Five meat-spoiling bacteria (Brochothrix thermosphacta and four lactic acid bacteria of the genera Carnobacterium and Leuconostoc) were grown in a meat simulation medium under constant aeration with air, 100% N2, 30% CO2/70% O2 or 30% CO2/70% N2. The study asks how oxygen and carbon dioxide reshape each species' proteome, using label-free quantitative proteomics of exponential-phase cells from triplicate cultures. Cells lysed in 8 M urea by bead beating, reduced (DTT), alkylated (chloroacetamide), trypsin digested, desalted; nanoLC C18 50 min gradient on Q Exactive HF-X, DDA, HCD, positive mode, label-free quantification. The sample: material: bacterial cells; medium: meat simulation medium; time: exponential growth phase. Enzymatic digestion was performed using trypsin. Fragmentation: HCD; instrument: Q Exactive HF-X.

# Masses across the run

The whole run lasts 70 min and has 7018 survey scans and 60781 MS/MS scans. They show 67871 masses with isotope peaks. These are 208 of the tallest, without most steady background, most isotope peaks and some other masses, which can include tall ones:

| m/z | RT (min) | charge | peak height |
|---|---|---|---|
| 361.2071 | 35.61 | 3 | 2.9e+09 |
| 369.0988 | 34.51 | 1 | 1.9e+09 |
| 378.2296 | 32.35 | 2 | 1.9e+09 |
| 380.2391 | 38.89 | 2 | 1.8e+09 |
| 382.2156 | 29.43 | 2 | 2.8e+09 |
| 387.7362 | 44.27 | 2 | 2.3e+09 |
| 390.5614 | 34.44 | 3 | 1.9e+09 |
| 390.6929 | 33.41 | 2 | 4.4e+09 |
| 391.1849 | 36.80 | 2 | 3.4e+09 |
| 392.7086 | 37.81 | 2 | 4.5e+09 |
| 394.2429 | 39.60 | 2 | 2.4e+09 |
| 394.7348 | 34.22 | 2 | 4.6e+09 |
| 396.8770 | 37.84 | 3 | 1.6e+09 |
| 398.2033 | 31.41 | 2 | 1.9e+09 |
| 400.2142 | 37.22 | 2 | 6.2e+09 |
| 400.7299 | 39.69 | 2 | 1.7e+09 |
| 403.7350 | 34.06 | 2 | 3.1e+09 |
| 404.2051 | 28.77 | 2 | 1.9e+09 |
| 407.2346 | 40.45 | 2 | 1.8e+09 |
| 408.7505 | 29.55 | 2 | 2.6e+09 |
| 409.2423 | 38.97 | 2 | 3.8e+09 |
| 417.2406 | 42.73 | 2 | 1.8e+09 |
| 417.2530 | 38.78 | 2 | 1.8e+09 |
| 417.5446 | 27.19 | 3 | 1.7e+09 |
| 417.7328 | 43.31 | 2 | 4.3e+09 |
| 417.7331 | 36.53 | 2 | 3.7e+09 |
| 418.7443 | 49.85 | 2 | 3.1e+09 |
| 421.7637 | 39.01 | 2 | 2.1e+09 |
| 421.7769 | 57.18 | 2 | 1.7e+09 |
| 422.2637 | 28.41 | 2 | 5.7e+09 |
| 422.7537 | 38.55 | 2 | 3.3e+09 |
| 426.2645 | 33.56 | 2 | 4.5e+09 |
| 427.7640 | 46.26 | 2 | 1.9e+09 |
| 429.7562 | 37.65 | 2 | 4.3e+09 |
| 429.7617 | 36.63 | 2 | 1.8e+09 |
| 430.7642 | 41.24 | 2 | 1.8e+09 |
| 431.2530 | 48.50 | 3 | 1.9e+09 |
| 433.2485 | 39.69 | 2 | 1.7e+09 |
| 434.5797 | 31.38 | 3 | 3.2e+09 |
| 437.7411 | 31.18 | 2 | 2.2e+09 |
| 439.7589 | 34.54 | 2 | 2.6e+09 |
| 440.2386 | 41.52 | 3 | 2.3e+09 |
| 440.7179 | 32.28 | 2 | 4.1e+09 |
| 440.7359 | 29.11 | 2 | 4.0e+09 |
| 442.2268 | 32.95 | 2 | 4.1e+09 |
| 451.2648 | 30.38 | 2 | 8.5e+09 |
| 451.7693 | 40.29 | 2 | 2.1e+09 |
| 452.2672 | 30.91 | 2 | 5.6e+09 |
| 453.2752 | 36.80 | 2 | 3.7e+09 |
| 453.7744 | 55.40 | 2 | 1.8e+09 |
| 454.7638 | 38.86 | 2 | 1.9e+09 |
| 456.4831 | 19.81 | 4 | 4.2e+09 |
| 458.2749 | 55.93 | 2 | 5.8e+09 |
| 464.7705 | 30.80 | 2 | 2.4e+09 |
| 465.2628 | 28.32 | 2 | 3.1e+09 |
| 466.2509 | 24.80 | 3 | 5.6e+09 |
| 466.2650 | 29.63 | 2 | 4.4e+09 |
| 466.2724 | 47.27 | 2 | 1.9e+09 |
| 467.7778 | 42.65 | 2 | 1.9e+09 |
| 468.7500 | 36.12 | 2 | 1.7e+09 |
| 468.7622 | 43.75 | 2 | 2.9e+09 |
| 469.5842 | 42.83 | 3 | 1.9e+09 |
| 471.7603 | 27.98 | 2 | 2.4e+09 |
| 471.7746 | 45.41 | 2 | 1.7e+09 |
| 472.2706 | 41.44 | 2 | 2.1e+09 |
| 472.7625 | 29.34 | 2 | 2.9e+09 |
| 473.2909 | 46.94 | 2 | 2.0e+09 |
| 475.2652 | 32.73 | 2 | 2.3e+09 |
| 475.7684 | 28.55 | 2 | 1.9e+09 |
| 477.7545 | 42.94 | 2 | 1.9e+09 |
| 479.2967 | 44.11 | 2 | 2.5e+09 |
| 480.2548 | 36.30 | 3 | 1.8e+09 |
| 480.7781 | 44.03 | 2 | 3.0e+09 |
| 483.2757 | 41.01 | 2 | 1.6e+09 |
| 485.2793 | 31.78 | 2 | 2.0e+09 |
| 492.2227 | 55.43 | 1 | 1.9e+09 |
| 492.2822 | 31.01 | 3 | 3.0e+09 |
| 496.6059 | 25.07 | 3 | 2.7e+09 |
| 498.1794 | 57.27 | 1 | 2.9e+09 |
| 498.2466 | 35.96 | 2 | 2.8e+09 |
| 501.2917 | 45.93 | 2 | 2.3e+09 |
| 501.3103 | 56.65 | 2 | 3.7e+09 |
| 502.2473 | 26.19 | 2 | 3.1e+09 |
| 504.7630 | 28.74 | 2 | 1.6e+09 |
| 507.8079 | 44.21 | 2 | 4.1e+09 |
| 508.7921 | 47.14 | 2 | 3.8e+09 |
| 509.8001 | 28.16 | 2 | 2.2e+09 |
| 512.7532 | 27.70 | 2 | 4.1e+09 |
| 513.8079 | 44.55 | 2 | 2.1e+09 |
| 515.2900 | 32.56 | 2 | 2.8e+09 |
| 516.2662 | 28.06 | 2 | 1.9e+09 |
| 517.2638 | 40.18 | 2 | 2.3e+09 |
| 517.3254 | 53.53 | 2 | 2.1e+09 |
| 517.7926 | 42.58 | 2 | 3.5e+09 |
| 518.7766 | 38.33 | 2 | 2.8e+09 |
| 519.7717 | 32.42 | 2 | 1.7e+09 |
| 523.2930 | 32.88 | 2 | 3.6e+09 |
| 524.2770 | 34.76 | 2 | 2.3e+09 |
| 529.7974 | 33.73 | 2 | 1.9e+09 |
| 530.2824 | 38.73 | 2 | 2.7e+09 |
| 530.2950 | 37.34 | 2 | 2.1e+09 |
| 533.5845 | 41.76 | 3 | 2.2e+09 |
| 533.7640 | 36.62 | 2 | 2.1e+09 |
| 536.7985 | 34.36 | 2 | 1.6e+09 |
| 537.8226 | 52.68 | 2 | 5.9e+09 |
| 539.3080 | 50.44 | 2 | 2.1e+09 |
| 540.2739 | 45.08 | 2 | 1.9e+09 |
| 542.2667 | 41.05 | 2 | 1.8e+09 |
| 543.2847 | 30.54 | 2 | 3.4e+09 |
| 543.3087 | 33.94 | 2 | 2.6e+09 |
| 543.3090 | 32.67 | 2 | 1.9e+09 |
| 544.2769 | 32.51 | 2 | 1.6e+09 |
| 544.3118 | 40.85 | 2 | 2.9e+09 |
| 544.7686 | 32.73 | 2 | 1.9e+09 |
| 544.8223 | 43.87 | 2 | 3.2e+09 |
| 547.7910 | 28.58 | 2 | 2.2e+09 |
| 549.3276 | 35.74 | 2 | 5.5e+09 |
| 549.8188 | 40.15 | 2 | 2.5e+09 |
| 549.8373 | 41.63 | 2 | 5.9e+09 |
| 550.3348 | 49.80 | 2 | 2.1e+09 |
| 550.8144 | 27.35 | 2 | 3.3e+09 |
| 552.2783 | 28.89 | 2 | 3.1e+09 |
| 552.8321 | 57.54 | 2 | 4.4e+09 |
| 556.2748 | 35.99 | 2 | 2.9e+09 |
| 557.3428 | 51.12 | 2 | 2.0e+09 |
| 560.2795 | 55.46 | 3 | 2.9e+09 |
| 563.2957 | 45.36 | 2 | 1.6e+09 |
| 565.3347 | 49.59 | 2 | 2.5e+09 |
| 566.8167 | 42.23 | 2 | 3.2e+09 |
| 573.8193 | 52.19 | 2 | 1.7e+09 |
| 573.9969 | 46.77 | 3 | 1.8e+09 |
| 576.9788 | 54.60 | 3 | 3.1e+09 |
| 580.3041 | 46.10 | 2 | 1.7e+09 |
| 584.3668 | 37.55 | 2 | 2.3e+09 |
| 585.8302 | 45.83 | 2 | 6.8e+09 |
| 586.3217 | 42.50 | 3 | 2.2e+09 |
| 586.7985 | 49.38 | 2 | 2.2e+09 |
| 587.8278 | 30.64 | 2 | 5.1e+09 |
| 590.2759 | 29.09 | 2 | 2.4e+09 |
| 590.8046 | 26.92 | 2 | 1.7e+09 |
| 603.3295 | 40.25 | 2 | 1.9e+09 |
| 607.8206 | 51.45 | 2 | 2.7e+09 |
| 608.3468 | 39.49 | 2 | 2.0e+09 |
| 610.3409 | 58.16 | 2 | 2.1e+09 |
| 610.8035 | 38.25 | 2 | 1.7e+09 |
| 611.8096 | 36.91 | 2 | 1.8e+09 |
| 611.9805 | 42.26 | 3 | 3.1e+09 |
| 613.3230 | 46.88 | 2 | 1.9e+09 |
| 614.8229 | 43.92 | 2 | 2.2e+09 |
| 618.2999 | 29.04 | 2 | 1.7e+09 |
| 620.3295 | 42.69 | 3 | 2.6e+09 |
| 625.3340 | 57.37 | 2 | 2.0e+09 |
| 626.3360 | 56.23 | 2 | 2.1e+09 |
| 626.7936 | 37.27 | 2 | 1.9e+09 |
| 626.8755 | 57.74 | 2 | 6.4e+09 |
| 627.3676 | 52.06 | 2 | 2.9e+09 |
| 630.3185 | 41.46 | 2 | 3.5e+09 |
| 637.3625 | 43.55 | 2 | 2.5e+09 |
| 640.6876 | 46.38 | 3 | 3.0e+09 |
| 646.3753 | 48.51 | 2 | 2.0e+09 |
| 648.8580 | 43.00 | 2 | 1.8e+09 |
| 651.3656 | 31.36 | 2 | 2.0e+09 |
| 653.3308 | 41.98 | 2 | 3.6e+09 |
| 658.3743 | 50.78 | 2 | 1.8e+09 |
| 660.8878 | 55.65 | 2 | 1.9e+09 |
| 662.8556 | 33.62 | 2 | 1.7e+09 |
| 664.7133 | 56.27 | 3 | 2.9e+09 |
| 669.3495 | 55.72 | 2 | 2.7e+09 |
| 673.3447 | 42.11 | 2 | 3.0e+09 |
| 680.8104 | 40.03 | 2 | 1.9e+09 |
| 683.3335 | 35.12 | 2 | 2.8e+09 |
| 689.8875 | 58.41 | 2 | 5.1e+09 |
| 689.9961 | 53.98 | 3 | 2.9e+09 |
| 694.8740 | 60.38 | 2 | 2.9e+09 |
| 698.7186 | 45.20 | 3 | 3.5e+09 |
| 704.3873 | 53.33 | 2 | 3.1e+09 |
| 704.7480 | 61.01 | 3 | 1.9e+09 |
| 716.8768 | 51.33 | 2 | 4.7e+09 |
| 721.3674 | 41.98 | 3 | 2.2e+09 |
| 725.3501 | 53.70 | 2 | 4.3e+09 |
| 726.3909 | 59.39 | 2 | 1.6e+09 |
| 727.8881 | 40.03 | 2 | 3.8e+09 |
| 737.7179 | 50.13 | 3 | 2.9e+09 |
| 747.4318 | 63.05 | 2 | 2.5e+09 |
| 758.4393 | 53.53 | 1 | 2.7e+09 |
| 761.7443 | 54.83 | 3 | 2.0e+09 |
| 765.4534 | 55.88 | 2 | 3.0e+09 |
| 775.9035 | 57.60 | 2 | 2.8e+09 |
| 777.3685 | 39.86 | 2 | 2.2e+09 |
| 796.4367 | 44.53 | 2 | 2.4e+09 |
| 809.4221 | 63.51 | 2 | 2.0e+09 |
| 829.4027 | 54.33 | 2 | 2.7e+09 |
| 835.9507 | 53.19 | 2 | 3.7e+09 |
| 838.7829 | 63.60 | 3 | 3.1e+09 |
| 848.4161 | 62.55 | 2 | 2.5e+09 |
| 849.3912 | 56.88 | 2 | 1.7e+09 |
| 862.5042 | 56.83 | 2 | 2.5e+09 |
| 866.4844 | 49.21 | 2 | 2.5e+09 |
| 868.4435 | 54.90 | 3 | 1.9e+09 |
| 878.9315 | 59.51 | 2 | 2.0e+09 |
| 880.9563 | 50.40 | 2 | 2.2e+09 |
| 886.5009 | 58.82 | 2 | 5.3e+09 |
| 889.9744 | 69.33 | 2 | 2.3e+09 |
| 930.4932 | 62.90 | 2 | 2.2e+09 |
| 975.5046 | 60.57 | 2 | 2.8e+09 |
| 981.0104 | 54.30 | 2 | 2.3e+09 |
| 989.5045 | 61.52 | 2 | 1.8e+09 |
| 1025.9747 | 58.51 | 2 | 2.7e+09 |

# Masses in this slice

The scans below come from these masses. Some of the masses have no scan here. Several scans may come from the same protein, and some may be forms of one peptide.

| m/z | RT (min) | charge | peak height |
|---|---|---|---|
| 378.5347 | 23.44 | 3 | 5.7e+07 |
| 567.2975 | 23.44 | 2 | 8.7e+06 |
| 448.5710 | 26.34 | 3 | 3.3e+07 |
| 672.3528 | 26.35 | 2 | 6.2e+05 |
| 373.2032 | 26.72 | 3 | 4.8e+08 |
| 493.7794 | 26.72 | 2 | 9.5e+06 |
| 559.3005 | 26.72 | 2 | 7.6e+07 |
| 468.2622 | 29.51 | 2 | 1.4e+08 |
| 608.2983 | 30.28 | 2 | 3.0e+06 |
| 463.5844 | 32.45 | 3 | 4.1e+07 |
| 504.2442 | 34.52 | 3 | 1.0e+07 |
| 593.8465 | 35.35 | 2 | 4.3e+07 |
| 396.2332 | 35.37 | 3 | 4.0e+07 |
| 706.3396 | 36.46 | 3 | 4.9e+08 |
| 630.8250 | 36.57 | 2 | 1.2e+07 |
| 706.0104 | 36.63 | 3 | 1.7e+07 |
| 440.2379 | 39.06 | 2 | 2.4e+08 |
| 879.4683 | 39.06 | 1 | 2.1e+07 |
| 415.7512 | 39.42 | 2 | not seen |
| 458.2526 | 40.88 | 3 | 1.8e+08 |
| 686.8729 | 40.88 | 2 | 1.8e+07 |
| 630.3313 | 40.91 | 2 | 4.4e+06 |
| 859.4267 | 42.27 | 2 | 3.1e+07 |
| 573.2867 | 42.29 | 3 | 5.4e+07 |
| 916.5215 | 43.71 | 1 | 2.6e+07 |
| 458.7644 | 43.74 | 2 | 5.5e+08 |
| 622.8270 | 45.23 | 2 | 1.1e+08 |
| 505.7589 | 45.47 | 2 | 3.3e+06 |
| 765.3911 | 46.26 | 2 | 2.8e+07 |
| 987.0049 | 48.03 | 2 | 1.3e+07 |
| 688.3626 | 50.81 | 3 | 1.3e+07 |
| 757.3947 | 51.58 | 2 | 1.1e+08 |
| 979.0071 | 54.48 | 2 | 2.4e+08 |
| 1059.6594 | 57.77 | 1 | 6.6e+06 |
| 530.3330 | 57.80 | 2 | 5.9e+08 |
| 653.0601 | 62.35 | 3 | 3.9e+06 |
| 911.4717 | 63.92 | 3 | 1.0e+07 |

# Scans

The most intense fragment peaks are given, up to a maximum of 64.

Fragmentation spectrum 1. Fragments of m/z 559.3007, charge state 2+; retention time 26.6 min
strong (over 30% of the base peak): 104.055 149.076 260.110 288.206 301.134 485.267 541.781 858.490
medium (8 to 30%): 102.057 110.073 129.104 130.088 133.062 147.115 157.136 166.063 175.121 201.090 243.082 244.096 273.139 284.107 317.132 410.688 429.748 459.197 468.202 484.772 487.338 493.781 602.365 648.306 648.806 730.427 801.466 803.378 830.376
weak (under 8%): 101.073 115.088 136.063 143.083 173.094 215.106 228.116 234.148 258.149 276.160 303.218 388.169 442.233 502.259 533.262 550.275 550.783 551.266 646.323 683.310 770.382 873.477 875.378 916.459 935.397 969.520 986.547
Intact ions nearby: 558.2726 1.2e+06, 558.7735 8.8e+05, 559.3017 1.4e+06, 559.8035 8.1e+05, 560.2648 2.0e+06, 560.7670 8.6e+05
Rank 1: MQGAQDALKR
Reliability: high
Source protein: Ribosome-recycling factor (frr, A0A9Q3XV04)
Marked peaks:
175.12  y_1
303.22  y_2
487.34  y_4
602.37  y_5
730.43  y_6
801.47  y_7
858.49  y_8
429.75  y_8++
986.55  y_9
493.78  y_9++
260.11  b_2
317.13  b_3
388.17  b_4
969.52  y_9-NH3
484.77  y_9-H2O++
485.27  y_9-NH3++
243.08  b_2-NH3
550.78  parent-NH3++
244.10  int(QD)
101.07  imm(Q)
104.06  imm(M)

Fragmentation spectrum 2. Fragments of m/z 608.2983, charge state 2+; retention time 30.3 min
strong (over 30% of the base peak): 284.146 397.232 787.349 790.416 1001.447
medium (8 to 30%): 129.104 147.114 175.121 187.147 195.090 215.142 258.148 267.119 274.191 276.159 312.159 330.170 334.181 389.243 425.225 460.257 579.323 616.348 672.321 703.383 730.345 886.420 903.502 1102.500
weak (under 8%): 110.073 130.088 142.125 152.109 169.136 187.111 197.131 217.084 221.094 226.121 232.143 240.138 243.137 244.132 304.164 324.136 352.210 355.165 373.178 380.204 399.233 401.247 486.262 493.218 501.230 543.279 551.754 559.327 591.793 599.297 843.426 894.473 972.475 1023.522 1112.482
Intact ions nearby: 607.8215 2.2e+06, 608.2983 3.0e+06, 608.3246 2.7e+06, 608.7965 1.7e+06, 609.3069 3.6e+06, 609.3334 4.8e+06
Rank 1: DKELPEDDVR
Reliability: fairly high
Source protein: Ribosome-recycling factor (frr, A0A9Q3XV04)
Marked peaks:
175.12  y_1
274.19  y_2
730.35  y_6
843.43  y_7
972.48  y_8
244.13  b_2
373.18  b_3
486.26  b_4
226.12  b_2-H2O
355.17  b_3-H2O
599.30  parent-H2O++

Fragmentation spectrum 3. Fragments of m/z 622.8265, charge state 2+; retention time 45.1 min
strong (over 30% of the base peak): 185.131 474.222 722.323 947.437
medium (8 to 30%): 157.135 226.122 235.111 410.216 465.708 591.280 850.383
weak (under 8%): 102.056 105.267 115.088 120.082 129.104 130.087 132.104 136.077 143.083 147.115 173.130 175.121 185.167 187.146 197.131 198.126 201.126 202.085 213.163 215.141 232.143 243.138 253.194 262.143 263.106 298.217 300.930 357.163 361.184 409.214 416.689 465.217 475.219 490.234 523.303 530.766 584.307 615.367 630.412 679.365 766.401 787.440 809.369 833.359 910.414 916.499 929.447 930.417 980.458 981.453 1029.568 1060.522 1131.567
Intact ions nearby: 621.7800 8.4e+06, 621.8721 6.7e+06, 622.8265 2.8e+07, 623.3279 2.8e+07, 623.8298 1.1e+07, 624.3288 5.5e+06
Rank 1: LAIPQMTEEGR
Reliability: high
Source protein: Ribosome-recycling factor (frr, A0A9Q3XV04)
Marked peaks:
175.12  y_1
232.14  y_2
361.18  y_3
490.23  y_4
591.28  y_5
722.32  y_6
850.38  y_7
947.44  y_8
474.22  y_8++
1060.52  y_9
530.77  y_9++
1131.57  y_10
185.13  b_2
298.22  b_3
833.36  y_7-NH3
416.69  y_7-H2O++
930.42  y_8-NH3
465.22  y_8-H2O++
465.71  y_8-NH3++
157.14  a_2
198.13  int(PQ-CO)
226.12  int(PQ)
357.16  int(PQM)
102.06  imm(E)

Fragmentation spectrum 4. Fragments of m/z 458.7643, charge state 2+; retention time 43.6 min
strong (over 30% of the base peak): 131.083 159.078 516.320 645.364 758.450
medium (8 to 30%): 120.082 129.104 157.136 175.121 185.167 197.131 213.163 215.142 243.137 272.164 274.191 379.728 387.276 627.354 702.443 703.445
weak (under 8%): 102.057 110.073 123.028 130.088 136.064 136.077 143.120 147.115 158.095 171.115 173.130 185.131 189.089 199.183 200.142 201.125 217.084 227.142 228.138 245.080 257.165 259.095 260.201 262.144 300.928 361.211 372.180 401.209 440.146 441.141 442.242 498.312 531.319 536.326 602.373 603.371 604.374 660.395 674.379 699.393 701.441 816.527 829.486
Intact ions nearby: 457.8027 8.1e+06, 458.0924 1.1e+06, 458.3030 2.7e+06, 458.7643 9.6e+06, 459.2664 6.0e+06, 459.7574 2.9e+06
Rank 1: SALEEIVR
Reliability: high
Source protein: Ribosome-recycling factor (frr, A0A9Q3XV04)
Marked peaks:
175.12  y_1
274.19  y_2
387.28  y_3
516.32  y_4
645.36  y_5
758.45  y_6
379.73  y_6++
829.49  y_7
159.08  b_2
272.16  b_3
401.21  b_4
158.10  y_1-NH3
257.17  y_2-NH3
498.31  y_4-H2O
627.35  y_5-H2O
131.08  a_2
157.14  int(AL-CO)
185.13  int(AL)
185.17  int(IV-CO)
213.16  int(IV)
215.14  int(LE-CO)
243.14  int(LE)
259.10  int(EE)
372.18  int(LEE)
102.06  imm(E)

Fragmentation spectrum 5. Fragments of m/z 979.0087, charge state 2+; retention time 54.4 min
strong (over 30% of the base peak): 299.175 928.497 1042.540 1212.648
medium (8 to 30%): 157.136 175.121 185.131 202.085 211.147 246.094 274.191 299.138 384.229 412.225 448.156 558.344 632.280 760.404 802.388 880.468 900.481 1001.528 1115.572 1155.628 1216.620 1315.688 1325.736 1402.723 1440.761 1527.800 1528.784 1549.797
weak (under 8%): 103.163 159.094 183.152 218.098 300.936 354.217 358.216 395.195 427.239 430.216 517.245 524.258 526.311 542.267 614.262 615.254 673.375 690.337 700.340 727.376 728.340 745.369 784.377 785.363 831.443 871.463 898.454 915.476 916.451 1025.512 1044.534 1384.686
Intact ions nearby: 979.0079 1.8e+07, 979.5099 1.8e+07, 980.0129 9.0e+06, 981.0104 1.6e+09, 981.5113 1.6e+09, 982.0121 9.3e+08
Rank 1: AINMSDLGLNPASDGNIVR
Reliability: high
Source protein: Ribosome-recycling factor (frr, A0A9Q3XV04)
Marked peaks:
175.12  y_1
274.19  y_2
558.34  y_5
673.38  y_6
760.40  y_7
831.44  y_8
928.50  y_9
1042.54  y_10
1155.63  y_11
1212.65  y_12
1325.74  y_13
1440.76  y_14
1527.80  y_15
185.13  b_2
299.18  b_3
430.22  b_4
517.25  b_5
632.28  b_6
745.37  b_7
802.39  b_8
915.48  b_9
1025.51  y_10-NH3
615.25  b_6-NH3
728.34  b_7-NH3
784.38  b_8-H2O
785.36  b_8-NH3
157.14  a_2
218.10  int(NM-CO)
246.09  int(NM)
384.23  int(GNIV)
448.16  int(NMSD)

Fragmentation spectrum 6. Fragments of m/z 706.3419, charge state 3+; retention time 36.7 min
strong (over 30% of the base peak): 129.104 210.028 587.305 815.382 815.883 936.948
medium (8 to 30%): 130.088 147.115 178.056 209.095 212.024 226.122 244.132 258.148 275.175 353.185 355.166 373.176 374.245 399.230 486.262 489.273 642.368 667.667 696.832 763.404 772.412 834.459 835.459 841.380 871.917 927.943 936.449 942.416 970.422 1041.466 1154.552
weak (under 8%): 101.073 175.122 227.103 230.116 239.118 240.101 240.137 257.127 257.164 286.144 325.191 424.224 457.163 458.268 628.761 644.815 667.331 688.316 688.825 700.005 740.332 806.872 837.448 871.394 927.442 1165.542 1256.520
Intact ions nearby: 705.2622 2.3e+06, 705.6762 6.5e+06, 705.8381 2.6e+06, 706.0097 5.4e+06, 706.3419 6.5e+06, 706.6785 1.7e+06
Rank 1: DKELPEDDVRNAEDDVQK via the M+2 peak
Reliability: high
Source protein: Ribosome-recycling factor (frr, A0A9Q3XV04)
Marked peaks:
147.12  y_1
275.18  y_2
374.25  y_3
489.27  y_4
587.31  y_10++
644.82  y_11++
815.38  y_14++
871.92  y_15++
936.45  y_16++
667.33  y_17+++
244.13  b_2
373.18  b_3
486.26  b_4
942.42  b_8
871.39  b_15++
129.10  y_1-H2O
130.09  y_1-NH3
257.16  y_2-H2O
258.15  y_2-NH3
806.87  y_14-NH3++
927.44  y_16-H2O++
226.12  b_2-H2O
227.10  b_2-NH3
355.17  b_3-H2O
458.27  a_4
700.01  parent-NH3+++
457.16  int(PEDD)
101.07  imm(Q)
667.67  y_17+++ M+1
815.88  y_14++ M+1
927.94  y_16-H2O++ M+1
936.95  y_16++ M+1

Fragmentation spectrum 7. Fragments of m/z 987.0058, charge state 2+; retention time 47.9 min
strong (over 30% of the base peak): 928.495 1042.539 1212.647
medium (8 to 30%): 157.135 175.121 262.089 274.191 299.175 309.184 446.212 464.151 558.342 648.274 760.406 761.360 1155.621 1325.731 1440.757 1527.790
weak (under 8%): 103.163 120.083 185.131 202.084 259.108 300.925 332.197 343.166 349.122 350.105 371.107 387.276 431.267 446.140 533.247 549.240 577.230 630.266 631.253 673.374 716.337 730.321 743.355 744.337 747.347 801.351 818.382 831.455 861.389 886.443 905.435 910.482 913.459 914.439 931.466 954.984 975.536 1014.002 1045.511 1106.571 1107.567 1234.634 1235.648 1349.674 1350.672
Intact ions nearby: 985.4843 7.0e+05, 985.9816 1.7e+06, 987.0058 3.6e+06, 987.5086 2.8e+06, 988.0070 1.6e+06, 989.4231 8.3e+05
Against scan 5, the neutral mass is about 15.99 Da heavier. The peaks in common include that scan's y_7, y_9, y_10, y_11, y_12, y_13, y_14 and y_15. Moved by the same mass: that scan's b_4 to 446.21, b_5 to 533.25, b_6 to 648.27, b_7 to 761.36, b_8 to 818.38.
Rank 1: AINM[Oxidation]SDLGLNPASDGNIVR
Reliability: high
Source protein: Ribosome-recycling factor (frr, A0A9Q3XV04)
Marked peaks:
175.12  y_1
274.19  y_2
387.28  y_3
558.34  y_5
673.37  y_6
760.41  y_7
928.50  y_9
1042.54  y_10
1155.62  y_11
1212.65  y_12
1325.73  y_13
1440.76  y_14
1527.79  y_15
185.13  b_2
299.18  b_3
446.21  b_4
533.25  b_5
648.27  b_6
761.36  b_7
818.38  b_8
931.47  b_9
1045.51  b_10
910.48  y_9-H2O
630.27  b_6-H2O
631.25  b_6-NH3
743.36  b_7-H2O
744.34  b_7-NH3
801.35  b_8-NH3
913.46  b_9-H2O
914.44  b_9-NH3
157.14  a_2
262.09  int(NM[Oxidation])
349.12  int(NM[Oxidation]S)
350.11  int(M[Oxidation]SD)
464.15  int(NM[Oxidation]SD)

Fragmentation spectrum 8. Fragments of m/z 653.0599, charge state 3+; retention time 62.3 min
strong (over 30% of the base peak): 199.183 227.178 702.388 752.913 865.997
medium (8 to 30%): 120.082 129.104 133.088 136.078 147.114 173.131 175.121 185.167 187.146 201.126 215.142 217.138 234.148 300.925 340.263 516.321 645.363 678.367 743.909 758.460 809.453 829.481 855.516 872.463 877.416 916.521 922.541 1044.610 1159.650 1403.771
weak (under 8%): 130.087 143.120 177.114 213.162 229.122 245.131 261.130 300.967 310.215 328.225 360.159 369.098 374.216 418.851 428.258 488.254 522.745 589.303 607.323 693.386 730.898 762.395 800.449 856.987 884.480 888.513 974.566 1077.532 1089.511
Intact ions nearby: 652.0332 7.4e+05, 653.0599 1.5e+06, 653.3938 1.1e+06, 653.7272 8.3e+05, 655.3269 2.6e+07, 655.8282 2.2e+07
Compared with scan 4, the neutral mass is about 1040.64 Da heavier. Recurring here: that scan's y_1, y_4, y_5 and y_7.
Rank 1: ILLITPFDKSALEEIVR
Reliability: high
Source protein: Ribosome-recycling factor (frr, A0A9Q3XV04)
Marked peaks:
175.12  y_1
516.32  y_4
645.36  y_5
829.48  y_7
916.52  y_8
1044.61  y_9
1159.65  y_10
1403.77  y_12
702.39  y_12++
752.91  y_13++
809.45  y_14++
866.00  y_15++
922.54  y_16++
227.18  b_2
340.26  b_3
693.39  y_12-H2O++
743.91  y_13-H2O++
800.45  y_14-H2O++
856.99  y_15-H2O++
199.18  a_2
185.17  int(IV-CO)
187.15  int(IT-CO)
213.16  int(IV)
215.14  int(IT)
217.14  int(PF-CO)
245.13  int(PF)
310.22  int(LIT-H2O)
328.23  int(LIT)
360.16  int(PFD)
488.25  int(PFDK)
120.08  imm(F)

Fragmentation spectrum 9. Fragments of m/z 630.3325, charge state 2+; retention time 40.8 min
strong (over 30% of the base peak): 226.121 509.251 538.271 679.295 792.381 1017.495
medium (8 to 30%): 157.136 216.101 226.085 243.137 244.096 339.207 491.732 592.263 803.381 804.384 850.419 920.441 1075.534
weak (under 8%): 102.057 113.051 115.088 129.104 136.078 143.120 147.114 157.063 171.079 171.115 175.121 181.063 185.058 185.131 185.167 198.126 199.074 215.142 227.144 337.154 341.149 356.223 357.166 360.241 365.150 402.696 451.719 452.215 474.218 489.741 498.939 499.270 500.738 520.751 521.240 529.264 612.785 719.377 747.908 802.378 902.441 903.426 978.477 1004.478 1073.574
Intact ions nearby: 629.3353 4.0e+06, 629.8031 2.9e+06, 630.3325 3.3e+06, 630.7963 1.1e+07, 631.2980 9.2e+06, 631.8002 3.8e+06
Rank 1: AIPQMTEEGRK
Reliability: high
Source protein: Ribosome-recycling factor (frr, A0A9Q3XV04)
Marked peaks:
147.11  y_1
360.24  y_3
719.38  y_6
850.42  y_7
978.48  y_8
489.74  y_8++
1075.53  y_9
538.27  y_9++
185.13  b_2
129.10  y_1-H2O
529.26  y_9-H2O++
157.14  a_2
102.06  imm(E)

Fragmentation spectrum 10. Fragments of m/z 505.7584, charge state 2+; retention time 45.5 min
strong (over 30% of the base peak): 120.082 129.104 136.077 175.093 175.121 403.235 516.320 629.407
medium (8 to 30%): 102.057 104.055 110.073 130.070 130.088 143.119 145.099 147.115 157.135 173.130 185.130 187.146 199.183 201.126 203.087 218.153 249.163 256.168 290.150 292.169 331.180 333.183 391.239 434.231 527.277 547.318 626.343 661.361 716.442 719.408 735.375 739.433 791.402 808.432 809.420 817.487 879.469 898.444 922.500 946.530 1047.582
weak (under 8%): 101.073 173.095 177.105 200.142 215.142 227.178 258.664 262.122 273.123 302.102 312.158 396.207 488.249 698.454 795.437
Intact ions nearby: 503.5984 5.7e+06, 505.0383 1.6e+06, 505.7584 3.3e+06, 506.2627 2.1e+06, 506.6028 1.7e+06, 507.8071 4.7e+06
Rank 1: MAFNLTDAK
Reliability: high
Source protein: Ribosome-recycling factor (frr, A0A9Q3XV04)
Marked peaks:
147.12  y_1
218.15  y_2
333.18  y_3
434.23  y_4
547.32  y_5
661.36  y_6
331.18  y_6++
808.43  y_7
879.47  y_8
203.09  b_2
129.10  y_1-H2O
130.09  y_1-NH3
200.14  y_2-H2O
201.13  y_2-NH3
791.40  y_7-NH3
396.21  y_7-NH3++
175.09  a_2
104.06  imm(M)
120.08  imm(F)

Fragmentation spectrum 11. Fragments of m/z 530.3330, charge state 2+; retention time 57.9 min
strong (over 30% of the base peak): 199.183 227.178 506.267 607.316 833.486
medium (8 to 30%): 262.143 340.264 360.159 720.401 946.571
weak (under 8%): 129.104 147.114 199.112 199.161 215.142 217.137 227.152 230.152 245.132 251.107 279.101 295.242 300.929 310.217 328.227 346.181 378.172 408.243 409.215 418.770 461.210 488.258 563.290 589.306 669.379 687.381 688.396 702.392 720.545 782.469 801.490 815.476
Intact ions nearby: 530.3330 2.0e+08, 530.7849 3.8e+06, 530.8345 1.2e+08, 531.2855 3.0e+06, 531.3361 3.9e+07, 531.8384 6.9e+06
Relative to scan 8, this peptide measures about 897.51 Da lighter. Recurring here: scan 8's b_2 and b_3. Moved by the same mass: scan 8's y_10 to 262.14 (y_2 here), y_12 to 506.27 (y_4 here).
Rank 1: ILLITPFDK
Reliability: high
Source protein: Ribosome-recycling factor (frr, A0A9Q3XV04)
Marked peaks:
147.11  y_1
262.14  y_2
409.22  y_3
506.27  y_4
607.32  y_5
720.40  y_6
833.49  y_7
946.57  y_8
227.18  b_2
340.26  b_3
129.10  y_1-H2O
488.26  y_4-H2O
589.31  y_5-H2O
702.39  y_6-H2O
815.48  y_7-H2O
408.24  y_7-H2O++
199.18  a_2
199.11  int(TP)
215.14  int(IT)
217.14  int(PF-CO)
245.13  int(PF)
310.22  int(LIT-H2O)
328.23  int(LIT)
346.18  int(TPF)
360.16  int(PFD)
461.21  int(TPFD)

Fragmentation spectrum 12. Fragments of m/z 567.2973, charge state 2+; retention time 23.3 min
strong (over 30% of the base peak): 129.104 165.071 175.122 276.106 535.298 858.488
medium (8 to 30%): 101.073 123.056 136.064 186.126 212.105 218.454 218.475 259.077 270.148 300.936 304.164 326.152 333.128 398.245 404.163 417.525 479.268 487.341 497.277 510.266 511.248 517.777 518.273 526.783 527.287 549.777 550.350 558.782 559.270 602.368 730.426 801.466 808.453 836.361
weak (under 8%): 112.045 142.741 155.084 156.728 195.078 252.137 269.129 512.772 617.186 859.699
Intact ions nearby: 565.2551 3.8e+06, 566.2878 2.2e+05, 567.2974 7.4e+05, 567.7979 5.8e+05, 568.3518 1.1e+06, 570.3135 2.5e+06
Against scan 1, this peptide measures about 15.99 Da heavier. Recurring here: scan 1's y_1, y_4, y_5, y_6, y_7 and y_8. Moved by the same mass: scan 1's b_2 to 276.11, b_3 to 333.13, b_4 to 404.16.
Rank 1: M[Oxidation]QGAQDALKR
Reliability: high
Source protein: Ribosome-recycling factor (frr, A0A9Q3XV04)
Marked peaks:
175.12  y_1
487.34  y_4
602.37  y_5
730.43  y_6
801.47  y_7
858.49  y_8
276.11  b_2
333.13  b_3
404.16  b_4
212.11  b_2-CH4SO
259.08  b_2-NH3
269.13  b_3-CH4SO
535.30  parent-CH4SO++
558.78  parent-NH3++
101.07  imm(Q)

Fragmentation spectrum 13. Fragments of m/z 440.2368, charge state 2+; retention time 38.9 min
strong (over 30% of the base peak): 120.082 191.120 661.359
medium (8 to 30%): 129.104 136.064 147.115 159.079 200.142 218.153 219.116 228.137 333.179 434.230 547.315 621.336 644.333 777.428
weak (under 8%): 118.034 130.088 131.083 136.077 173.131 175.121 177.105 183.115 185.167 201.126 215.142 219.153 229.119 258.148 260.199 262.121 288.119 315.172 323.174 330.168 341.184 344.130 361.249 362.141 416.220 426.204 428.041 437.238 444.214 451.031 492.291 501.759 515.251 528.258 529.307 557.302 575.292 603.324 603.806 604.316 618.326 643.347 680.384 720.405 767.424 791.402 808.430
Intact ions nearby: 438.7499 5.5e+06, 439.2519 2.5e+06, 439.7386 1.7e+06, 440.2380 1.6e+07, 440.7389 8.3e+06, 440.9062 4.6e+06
Compared with scan 10, this peptide measures about 131.04 Da lighter. Shared peaks include that scan's y_1, y_2, y_3, y_4, y_5, y_6 and y_7.
Rank 1: AFNLTDAK
Reliability: high
Source protein: Ribosome-recycling factor (frr, A0A9Q3XV04)
Marked peaks:
147.12  y_1
218.15  y_2
333.18  y_3
434.23  y_4
547.32  y_5
661.36  y_6
808.43  y_7
219.12  b_2
129.10  y_1-H2O
130.09  y_1-NH3
200.14  y_2-H2O
201.13  y_2-NH3
315.17  y_3-H2O
416.22  y_4-H2O
529.31  y_5-H2O
643.35  y_6-H2O
644.33  y_6-NH3
791.40  y_7-NH3
191.12  a_2
215.14  int(LT)
228.14  int(NL)
262.12  int(FN)
330.17  int(LTD)
444.21  int(NLTD)
120.08  imm(F)
Looks chimeric with: TGVEMTLK, charge 2, m/z 439.74; its peaks: b_2 159.08, b_3 258.15, y_2 260.20, y_3 361.25, y_4 492.29, y_5 621.34, y_6 720.41, y_7 777.43

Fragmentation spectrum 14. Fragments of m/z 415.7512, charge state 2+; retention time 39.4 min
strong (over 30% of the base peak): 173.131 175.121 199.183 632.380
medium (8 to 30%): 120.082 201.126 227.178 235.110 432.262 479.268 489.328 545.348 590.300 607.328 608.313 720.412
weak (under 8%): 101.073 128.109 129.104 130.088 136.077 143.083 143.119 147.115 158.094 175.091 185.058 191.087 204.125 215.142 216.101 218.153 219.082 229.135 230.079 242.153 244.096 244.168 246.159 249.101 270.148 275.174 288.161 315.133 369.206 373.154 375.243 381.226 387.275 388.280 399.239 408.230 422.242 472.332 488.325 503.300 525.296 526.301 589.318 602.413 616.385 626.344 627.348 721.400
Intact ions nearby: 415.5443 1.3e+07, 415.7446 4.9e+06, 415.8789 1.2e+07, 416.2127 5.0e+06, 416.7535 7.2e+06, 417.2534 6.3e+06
Rank 1: no reliable match

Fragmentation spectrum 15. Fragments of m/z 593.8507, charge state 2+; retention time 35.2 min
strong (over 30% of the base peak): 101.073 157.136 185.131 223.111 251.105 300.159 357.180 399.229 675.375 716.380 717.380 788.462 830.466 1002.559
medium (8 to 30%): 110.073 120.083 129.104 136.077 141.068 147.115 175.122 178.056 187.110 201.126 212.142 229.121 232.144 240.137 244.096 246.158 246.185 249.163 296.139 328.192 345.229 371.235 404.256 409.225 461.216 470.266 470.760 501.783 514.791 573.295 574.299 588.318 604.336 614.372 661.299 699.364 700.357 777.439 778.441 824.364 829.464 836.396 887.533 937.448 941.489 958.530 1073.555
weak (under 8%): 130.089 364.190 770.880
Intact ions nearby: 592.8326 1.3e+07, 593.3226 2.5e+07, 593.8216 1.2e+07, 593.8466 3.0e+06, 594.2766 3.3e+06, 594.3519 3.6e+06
Rank 1: AIDVIAAEKEK
Reliability: fairly high
Source protein: Ribosome-recycling factor (frr, A0A9Q3XV04)
Marked peaks:
147.12  y_1
404.26  y_3
604.34  y_5
675.38  y_6
788.46  y_7
887.53  y_8
1002.56  y_9
501.78  y_9++
185.13  b_2
300.16  b_3
399.23  b_4
129.10  y_1-H2O
130.09  y_1-NH3
157.14  a_2
371.24  a_4
328.19  int(IDV)
Looks chimeric with: IDQLQNEVAR, charge 2, m/z 593.33; its peaks: y_1 175.12, b_2 229.12, y_2 246.16, y_3 345.23, b_3 357.18, b_4 470.27, y_5 588.32, y_6 716.38, y_7 829.46

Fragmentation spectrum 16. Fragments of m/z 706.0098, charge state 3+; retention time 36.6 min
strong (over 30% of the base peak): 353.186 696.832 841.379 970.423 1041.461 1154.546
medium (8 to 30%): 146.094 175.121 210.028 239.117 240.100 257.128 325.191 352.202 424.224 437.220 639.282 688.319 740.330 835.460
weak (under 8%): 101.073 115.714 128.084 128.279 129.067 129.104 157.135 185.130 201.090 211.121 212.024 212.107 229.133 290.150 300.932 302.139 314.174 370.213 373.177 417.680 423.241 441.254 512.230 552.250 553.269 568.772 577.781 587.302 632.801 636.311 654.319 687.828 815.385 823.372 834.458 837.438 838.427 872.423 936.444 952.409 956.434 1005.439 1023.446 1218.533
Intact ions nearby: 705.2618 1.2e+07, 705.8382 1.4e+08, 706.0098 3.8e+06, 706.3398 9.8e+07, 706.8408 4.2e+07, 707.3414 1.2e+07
Rank 1: DKELPEDDVRNAEDDVQK via the M+1 peak
Reliability: very low
Source protein: Ribosome-recycling factor (frr, A0A9Q3XV04), if the peptide is right
Marked peaks:
587.30  y_10++
815.39  y_14++
936.44  y_16++
373.18  b_3
1041.46  b_9
129.10  y_1-H2O
636.31  y_11-NH3++
512.23  b_9-H2O++
101.07  imm(Q)

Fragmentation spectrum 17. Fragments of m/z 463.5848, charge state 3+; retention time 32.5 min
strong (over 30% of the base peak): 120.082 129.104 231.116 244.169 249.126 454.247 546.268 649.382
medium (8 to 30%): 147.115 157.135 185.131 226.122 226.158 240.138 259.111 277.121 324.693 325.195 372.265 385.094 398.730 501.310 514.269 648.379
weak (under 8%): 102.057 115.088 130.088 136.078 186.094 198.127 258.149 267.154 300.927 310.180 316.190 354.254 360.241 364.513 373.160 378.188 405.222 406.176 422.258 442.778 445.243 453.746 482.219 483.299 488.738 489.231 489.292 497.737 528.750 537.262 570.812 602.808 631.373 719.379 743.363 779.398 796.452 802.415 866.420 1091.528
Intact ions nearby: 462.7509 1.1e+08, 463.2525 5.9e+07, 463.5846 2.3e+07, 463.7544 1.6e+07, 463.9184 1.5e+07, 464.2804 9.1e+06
Relative to scan 9, the neutral mass is about 129.08 Da heavier. Recurring here: that scan's y_1, y_3 and y_6. Moved by the same mass, divided by the ion's charge: scan 9's y_9++ to 602.81 (y_10++ here).
Rank 1: LAIPQM[Oxidation]TEEGRK
Reliability: high
Source protein: Ribosome-recycling factor (frr, A0A9Q3XV04)
Marked peaks:
147.12  y_1
360.24  y_3
489.29  y_4
719.38  y_6
866.42  y_7
497.74  y_8++
1091.53  y_9
546.27  y_9++
364.51  y_9+++
602.81  y_10++
185.13  b_2
129.10  y_1-H2O
130.09  y_1-NH3
802.42  y_7-CH4SO
488.74  y_8-H2O++
489.23  y_8-NH3++
514.27  y_9-CH4SO++
537.26  y_9-H2O++
570.81  y_10-CH4SO++
157.14  a_2
102.06  imm(E)

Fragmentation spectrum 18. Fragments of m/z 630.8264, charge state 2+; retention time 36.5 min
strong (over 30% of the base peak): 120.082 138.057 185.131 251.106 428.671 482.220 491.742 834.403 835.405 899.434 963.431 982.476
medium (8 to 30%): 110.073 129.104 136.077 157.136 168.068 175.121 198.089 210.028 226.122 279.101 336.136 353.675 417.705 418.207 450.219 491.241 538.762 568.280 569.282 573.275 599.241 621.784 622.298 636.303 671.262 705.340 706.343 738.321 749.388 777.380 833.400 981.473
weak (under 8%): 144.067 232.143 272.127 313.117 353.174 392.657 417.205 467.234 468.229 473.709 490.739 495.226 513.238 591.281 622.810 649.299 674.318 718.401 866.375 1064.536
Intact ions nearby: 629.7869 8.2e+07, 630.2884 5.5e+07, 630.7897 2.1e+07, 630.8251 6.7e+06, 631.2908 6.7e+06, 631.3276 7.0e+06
Against scan 3, the neutral mass is about 16.00 Da heavier. Shared peaks include scan 3's b_2, y_1, y_2 and y_5. Moved by the same mass, divided by the ion's charge: scan 3's y_6 to 738.32, y_7 to 866.38, y_8 to 963.43, y_8++ to 482.22, y_9++ to 538.76.
Rank 1: LAIPQM[Oxidation]TEEGR
Reliability: high
Source protein: Ribosome-recycling factor (frr, A0A9Q3XV04)
Marked peaks:
175.12  y_1
232.14  y_2
591.28  y_5
738.32  y_6
866.38  y_7
963.43  y_8
482.22  y_8++
538.76  y_9++
185.13  b_2
573.28  y_5-H2O
674.32  y_6-CH4SO
899.43  y_8-CH4SO
450.22  y_8-CH4SO++
473.71  y_8-NH3++
157.14  a_2
Looks chimeric with: DYFGAHTYER, charge 2, m/z 629.79; its peaks: b_2 279.10, y_3 467.23, y_4 568.28, y_5 705.34, y_7 833.40

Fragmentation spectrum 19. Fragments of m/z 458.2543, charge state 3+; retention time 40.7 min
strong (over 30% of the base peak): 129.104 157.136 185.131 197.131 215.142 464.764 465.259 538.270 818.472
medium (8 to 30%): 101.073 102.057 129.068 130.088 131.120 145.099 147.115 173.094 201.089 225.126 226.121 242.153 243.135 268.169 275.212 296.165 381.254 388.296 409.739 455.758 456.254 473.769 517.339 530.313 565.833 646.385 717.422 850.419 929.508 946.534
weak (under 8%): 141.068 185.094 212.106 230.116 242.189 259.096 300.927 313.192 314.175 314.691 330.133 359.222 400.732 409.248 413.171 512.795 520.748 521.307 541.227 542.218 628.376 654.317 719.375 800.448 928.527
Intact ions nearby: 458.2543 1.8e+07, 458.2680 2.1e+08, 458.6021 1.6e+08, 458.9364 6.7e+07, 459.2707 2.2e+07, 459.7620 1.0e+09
Against scan 17, the neutral mass is about 15.99 Da lighter. The peaks in common include that scan's b_2, y_1 and y_6. Moved by the same mass, divided by the ion's charge: that scan's y_7 to 850.42, y_9++ to 538.27.
Rank 1: LAIPQMTEEGRK
Reliability: fairly high
Source protein: Ribosome-recycling factor (frr, A0A9Q3XV04)
Marked peaks:
147.12  y_1
719.38  y_6
850.42  y_7
538.27  y_9++
185.13  b_2
129.10  y_1-H2O
130.09  y_1-NH3
157.14  a_2
101.07  imm(Q)
102.06  imm(E)

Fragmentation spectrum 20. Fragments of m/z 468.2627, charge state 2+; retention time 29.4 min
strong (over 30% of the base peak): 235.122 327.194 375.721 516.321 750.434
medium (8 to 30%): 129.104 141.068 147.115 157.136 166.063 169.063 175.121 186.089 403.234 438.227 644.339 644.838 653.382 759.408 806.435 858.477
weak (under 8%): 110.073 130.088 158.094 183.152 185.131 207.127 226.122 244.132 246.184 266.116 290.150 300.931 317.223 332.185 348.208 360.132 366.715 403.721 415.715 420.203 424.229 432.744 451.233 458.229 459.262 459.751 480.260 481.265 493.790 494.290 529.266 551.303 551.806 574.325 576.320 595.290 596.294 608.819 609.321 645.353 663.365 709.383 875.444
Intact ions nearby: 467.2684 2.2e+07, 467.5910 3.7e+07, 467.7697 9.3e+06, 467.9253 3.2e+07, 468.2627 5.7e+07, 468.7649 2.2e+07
Rank 1: ANPHILDR
Reliability: high
Source protein: Ribosome-recycling factor (frr, A0A9Q3XV04)
Marked peaks:
175.12  y_1
290.15  y_2
403.23  y_3
516.32  y_4
653.38  y_5
327.19  y_5++
750.43  y_6
375.72  y_6++
432.74  y_7++
186.09  b_2
420.20  b_4
366.72  y_6-H2O++
424.23  y_7-NH3++
169.06  b_2-NH3
266.12  b_3-NH3
158.09  a_2
459.75  parent-NH3++
207.13  int(PH-CO)
235.12  int(PH)
348.21  int(PHI)
576.32  int(PHILD)
110.07  imm(H)
Looks chimeric with: IADDKVNAEQAVK, charge 3, m/z 467.59; its peaks: y_1 147.12, b_2 185.13, y_2 246.18, y_3 317.22, y_5 574.33, y_7 759.41, y_8 858.48

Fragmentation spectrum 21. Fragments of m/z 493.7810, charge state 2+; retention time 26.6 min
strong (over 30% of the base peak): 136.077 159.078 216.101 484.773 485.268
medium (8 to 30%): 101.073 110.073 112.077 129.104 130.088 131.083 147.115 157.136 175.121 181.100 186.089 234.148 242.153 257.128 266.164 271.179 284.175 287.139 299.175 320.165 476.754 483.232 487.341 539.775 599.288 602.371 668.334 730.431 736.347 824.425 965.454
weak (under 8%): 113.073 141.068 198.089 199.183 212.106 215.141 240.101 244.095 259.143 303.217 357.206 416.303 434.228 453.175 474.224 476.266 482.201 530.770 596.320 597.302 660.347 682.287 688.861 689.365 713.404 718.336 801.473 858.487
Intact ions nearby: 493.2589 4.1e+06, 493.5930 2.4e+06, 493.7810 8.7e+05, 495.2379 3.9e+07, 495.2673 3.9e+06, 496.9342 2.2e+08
Compared with scan 1, the neutral mass is about 131.04 Da lighter. The two peak together, so the shorter may have broken off the longer in the ion source. Recurring here: that scan's y_1, y_2, y_4, y_5, y_6, y_7 and y_8. Shifted by that mass: that scan's b_3 to 186.09 (b_2 here), b_4 to 257.13 (b_3 here).
Rank 1: QGAQDALKR
Reliability: high
Source protein: Ribosome-recycling factor (frr, A0A9Q3XV04)
Marked peaks:
175.12  y_1
303.22  y_2
416.30  y_3
487.34  y_4
602.37  y_5
730.43  y_6
801.47  y_7
858.49  y_8
186.09  b_2
257.13  b_3
713.40  y_6-NH3
357.21  y_6-NH3++
240.10  b_3-NH3
482.20  b_5-H2O
101.07  a_1
484.77  parent-H2O++
485.27  parent-NH3++

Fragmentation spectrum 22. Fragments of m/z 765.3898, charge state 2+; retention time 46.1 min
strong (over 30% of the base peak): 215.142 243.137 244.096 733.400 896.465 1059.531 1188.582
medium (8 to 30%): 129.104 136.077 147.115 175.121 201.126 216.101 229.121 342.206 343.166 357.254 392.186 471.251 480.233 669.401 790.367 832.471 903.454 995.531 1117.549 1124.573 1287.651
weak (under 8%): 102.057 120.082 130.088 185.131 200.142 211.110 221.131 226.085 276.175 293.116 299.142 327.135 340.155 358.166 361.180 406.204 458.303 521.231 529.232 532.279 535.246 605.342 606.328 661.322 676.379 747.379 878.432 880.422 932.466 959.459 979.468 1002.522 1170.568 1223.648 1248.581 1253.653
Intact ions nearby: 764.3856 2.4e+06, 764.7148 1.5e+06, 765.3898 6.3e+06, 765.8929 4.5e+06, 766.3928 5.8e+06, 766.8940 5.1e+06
Rank 1: IEVEYYGAM[Oxidation]TPLK
Reliability: high
Source protein: Ribosome-recycling factor (frr, A0A9Q3XV04)
Marked peaks:
147.12  y_1
357.25  y_3
458.30  y_4
605.34  y_5
676.38  y_6
733.40  y_7
896.47  y_8
1059.53  y_9
1188.58  y_10
1287.65  y_11
243.14  b_2
342.21  b_3
471.25  b_4
129.10  y_1-H2O
130.09  y_1-NH3
669.40  y_7-CH4SO
832.47  y_8-CH4SO
995.53  y_9-CH4SO
1124.57  y_10-CH4SO
1170.57  y_10-H2O
1223.65  y_11-CH4SO
215.14  a_2
201.13  int(EV-CO)
211.11  int(EV-H2O)
229.12  int(EV)
293.12  int(EY)
340.16  int(EVE-H2O)
358.17  int(EVE)
392.19  int(VEY)
521.23  int(EVEY)
102.06  imm(E)
136.08  imm(Y)
Looks chimeric with: NEVADVIEEGDNVK, charge 2, m/z 765.88; its peaks: b_2 244.10, b_3 343.17, b_5 529.23, y_5 532.28, y_6 661.32, y_7 790.37, y_8 903.45, y_9 1002.52, y_10 1117.55

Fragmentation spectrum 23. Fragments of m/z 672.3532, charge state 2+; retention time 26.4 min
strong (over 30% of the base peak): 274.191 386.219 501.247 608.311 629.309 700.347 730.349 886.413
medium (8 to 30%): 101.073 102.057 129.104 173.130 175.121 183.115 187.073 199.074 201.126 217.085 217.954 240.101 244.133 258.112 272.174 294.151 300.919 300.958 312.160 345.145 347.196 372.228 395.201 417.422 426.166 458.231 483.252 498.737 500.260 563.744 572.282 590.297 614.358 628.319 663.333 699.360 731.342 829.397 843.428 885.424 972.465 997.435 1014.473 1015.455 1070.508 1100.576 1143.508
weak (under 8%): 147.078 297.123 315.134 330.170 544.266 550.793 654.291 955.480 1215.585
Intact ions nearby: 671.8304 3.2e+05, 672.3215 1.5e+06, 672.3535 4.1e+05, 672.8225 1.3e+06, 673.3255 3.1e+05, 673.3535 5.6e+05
Compared with scan 2, this peptide measures about 128.11 Da heavier. Shared peaks include scan 2's y_1, y_2, y_6, y_7 and y_8. Moved by the same mass: that scan's b_4 to 614.36 (b_5 here).
Rank 1: KDKELPEDDVR
Reliability: high
Source protein: Ribosome-recycling factor (frr, A0A9Q3XV04)
Marked peaks:
175.12  y_1
274.19  y_2
730.35  y_6
843.43  y_7
972.47  y_8
1100.58  y_9
550.79  y_9++
1215.59  y_10
608.31  y_10++
244.13  b_2
372.23  b_3
614.36  b_5
955.48  b_8
1070.51  b_9
483.25  b_4-H2O
347.20  b_6-H2O++
663.33  parent-H2O++
102.06  imm(E)

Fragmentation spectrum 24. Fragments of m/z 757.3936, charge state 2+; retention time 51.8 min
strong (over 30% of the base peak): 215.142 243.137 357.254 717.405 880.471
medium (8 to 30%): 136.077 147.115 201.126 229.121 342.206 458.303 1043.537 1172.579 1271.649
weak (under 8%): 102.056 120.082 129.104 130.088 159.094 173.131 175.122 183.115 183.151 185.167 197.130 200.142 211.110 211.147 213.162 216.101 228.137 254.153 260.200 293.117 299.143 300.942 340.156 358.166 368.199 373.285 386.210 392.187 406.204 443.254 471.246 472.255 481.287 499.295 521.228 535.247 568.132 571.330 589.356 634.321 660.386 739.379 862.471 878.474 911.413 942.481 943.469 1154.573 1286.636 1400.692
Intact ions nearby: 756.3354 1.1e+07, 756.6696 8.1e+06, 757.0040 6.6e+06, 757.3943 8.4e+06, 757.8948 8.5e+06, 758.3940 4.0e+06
Against scan 22, this peptide measures about 15.99 Da lighter. Shared peaks include that scan's b_2, b_3, b_4, y_1, y_3 and y_4. Shifted by that mass: that scan's y_6 to 660.39, y_7 to 717.41, y_8 to 880.47, y_9 to 1043.54, y_10 to 1172.58.
Rank 1: IEVEYYGAMTPLK
Reliability: high
Source protein: Ribosome-recycling factor (frr, A0A9Q3XV04)
Marked peaks:
147.12  y_1
260.20  y_2
357.25  y_3
458.30  y_4
660.39  y_6
717.41  y_7
880.47  y_8
1043.54  y_9
1172.58  y_10
1271.65  y_11
1400.69  y_12
243.14  b_2
342.21  b_3
471.25  b_4
634.32  b_5
129.10  y_1-H2O
130.09  y_1-NH3
571.33  y_5-H2O
1154.57  y_10-H2O
215.14  a_2
443.25  a_4
183.15  int(PL-CO)
201.13  int(EV-CO)
211.11  int(EV-H2O)
211.15  int(PL)
229.12  int(EV)
293.12  int(EY)
340.16  int(EVE-H2O)
358.17  int(EVE)
392.19  int(VEY)
521.23  int(EVEY)
102.06  imm(E)
136.08  imm(Y)

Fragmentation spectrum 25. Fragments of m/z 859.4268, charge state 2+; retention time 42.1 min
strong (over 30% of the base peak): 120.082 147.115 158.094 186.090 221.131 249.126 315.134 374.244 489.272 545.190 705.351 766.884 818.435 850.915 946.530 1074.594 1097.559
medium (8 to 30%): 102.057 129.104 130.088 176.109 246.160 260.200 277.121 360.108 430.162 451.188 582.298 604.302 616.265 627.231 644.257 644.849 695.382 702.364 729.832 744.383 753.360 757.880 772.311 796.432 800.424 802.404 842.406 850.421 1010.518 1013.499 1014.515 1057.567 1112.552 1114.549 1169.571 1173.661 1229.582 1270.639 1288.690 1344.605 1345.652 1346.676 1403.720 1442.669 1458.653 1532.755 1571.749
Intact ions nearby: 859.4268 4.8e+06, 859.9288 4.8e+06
Rank 1: NAEDDVQKLTDDNIK
Reliability: high
Source protein: Ribosome-recycling factor (frr, A0A9Q3XV04)
Marked peaks:
147.12  y_1
260.20  y_2
374.24  y_3
489.27  y_4
604.30  y_5
705.35  y_6
818.44  y_7
946.53  y_8
1074.59  y_9
1173.66  y_10
1288.69  y_11
644.85  y_11++
1403.72  y_12
702.36  y_12++
1532.76  y_13
766.88  y_13++
802.40  y_14++
186.09  b_2
315.13  b_3
430.16  b_4
545.19  b_5
644.26  b_6
1013.50  b_9
1114.55  b_10
1229.58  b_11
1344.61  b_12
1458.65  b_13
729.83  b_13++
1571.75  b_14
129.10  y_1-H2O
130.09  y_1-NH3
800.42  y_7-H2O
1057.57  y_9-NH3
757.88  y_13-H2O++
627.23  b_6-NH3
158.09  a_2
616.27  a_6
850.42  parent-H2O++
850.92  parent-NH3++
360.11  int(EDD)
102.06  imm(E)

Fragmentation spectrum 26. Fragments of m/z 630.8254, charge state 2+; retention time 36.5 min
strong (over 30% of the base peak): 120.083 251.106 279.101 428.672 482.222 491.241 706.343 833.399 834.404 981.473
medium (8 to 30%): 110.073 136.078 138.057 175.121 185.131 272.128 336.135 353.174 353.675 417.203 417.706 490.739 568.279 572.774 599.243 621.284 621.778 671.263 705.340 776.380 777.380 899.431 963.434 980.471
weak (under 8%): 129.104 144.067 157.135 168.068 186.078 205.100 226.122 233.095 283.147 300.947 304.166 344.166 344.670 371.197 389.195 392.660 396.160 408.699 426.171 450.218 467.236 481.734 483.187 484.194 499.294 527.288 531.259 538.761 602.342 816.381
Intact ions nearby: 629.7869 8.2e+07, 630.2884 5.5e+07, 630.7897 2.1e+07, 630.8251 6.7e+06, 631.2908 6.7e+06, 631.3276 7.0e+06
Same precursor as scan 18 and at about the same time. Shared peaks include scan 18's b_2, y_1, y_8, y_8++ and y_9++.
Rank 1: LAIPQM[Oxidation]TEEGR
Reliability: fairly high
Source protein: Ribosome-recycling factor (frr, A0A9Q3XV04)
Marked peaks:
175.12  y_1
963.43  y_8
482.22  y_8++
538.76  y_9++
185.13  b_2
899.43  y_8-CH4SO
450.22  y_8-CH4SO++
157.14  a_2
Looks chimeric with: DYFGAHTYER, charge 2, m/z 629.79; its peaks: b_2 279.10, y_2 304.17, b_3 426.17, y_4 568.28, y_5 705.34, y_6 776.38, y_7 833.40, y_8 980.47

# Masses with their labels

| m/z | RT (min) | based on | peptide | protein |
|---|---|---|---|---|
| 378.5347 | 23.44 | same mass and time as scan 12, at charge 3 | M[Oxidation]QGAQDALKR | frr |
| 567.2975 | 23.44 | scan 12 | M[Oxidation]QGAQDALKR | frr |
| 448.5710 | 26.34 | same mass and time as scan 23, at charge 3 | KDKELPEDDVR | frr |
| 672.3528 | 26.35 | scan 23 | KDKELPEDDVR | frr |
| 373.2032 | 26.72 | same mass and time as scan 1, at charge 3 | MQGAQDALKR | frr |
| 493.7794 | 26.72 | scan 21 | QGAQDALKR | frr |
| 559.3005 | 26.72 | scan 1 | MQGAQDALKR | frr |
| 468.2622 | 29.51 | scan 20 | ANPHILDR | frr |
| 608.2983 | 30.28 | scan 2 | DKELPEDDVR | frr |
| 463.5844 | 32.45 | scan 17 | LAIPQM[Oxidation]TEEGRK | frr |
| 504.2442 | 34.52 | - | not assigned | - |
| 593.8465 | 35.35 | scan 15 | AIDVIAAEKEK | frr |
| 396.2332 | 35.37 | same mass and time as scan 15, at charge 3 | AIDVIAAEKEK | frr |
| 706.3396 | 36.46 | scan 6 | DKELPEDDVRNAEDDVQK via the M+2 peak | frr |
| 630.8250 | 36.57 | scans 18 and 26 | LAIPQM[Oxidation]TEEGR | frr |
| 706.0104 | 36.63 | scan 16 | DKELPEDDVRNAEDDVQK via the M+1 peak (only a guess) | frr, if the peptide is right |
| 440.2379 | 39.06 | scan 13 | AFNLTDAK | frr |
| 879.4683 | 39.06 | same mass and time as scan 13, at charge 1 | AFNLTDAK | frr |
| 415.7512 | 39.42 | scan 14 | not assigned | - |
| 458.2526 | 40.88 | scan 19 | LAIPQMTEEGRK | frr |
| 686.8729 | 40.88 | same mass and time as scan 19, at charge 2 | LAIPQMTEEGRK | frr |
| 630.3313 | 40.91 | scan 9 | AIPQMTEEGRK | frr |
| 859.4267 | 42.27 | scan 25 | NAEDDVQKLTDDNIK | frr |
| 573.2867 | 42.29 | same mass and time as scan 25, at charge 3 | NAEDDVQKLTDDNIK | frr |
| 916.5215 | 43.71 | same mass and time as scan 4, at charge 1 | SALEEIVR | frr |
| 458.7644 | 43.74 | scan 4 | SALEEIVR | frr |
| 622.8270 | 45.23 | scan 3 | LAIPQMTEEGR | frr |
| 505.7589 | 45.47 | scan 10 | MAFNLTDAK | frr |
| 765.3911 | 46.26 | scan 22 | IEVEYYGAM[Oxidation]TPLK | frr |
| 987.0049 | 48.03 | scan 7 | AINM[Oxidation]SDLGLNPASDGNIVR | frr |
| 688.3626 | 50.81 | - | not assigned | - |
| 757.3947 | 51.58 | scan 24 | IEVEYYGAMTPLK | frr |
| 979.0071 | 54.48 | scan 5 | AINMSDLGLNPASDGNIVR | frr |
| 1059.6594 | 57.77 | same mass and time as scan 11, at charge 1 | ILLITPFDK | frr |
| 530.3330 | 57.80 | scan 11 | ILLITPFDK | frr |
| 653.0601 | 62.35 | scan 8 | ILLITPFDKSALEEIVR | frr |
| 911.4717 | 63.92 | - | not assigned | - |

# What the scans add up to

- Scans 1, 2, 3, 4, 5, 6, 7, 8, 9, 10, 11, 12, 13, 15, 17, 18, 19, 20, 21, 22, 23, 24, 25 and 26: 18 peptides of Ribosome-recycling factor (frr, A0A9Q3XV04). These scans cover residues 1-9, 12-21, 31-51, 63-110 and 140-176 of its 181 residues. Scan 16 may belong here too.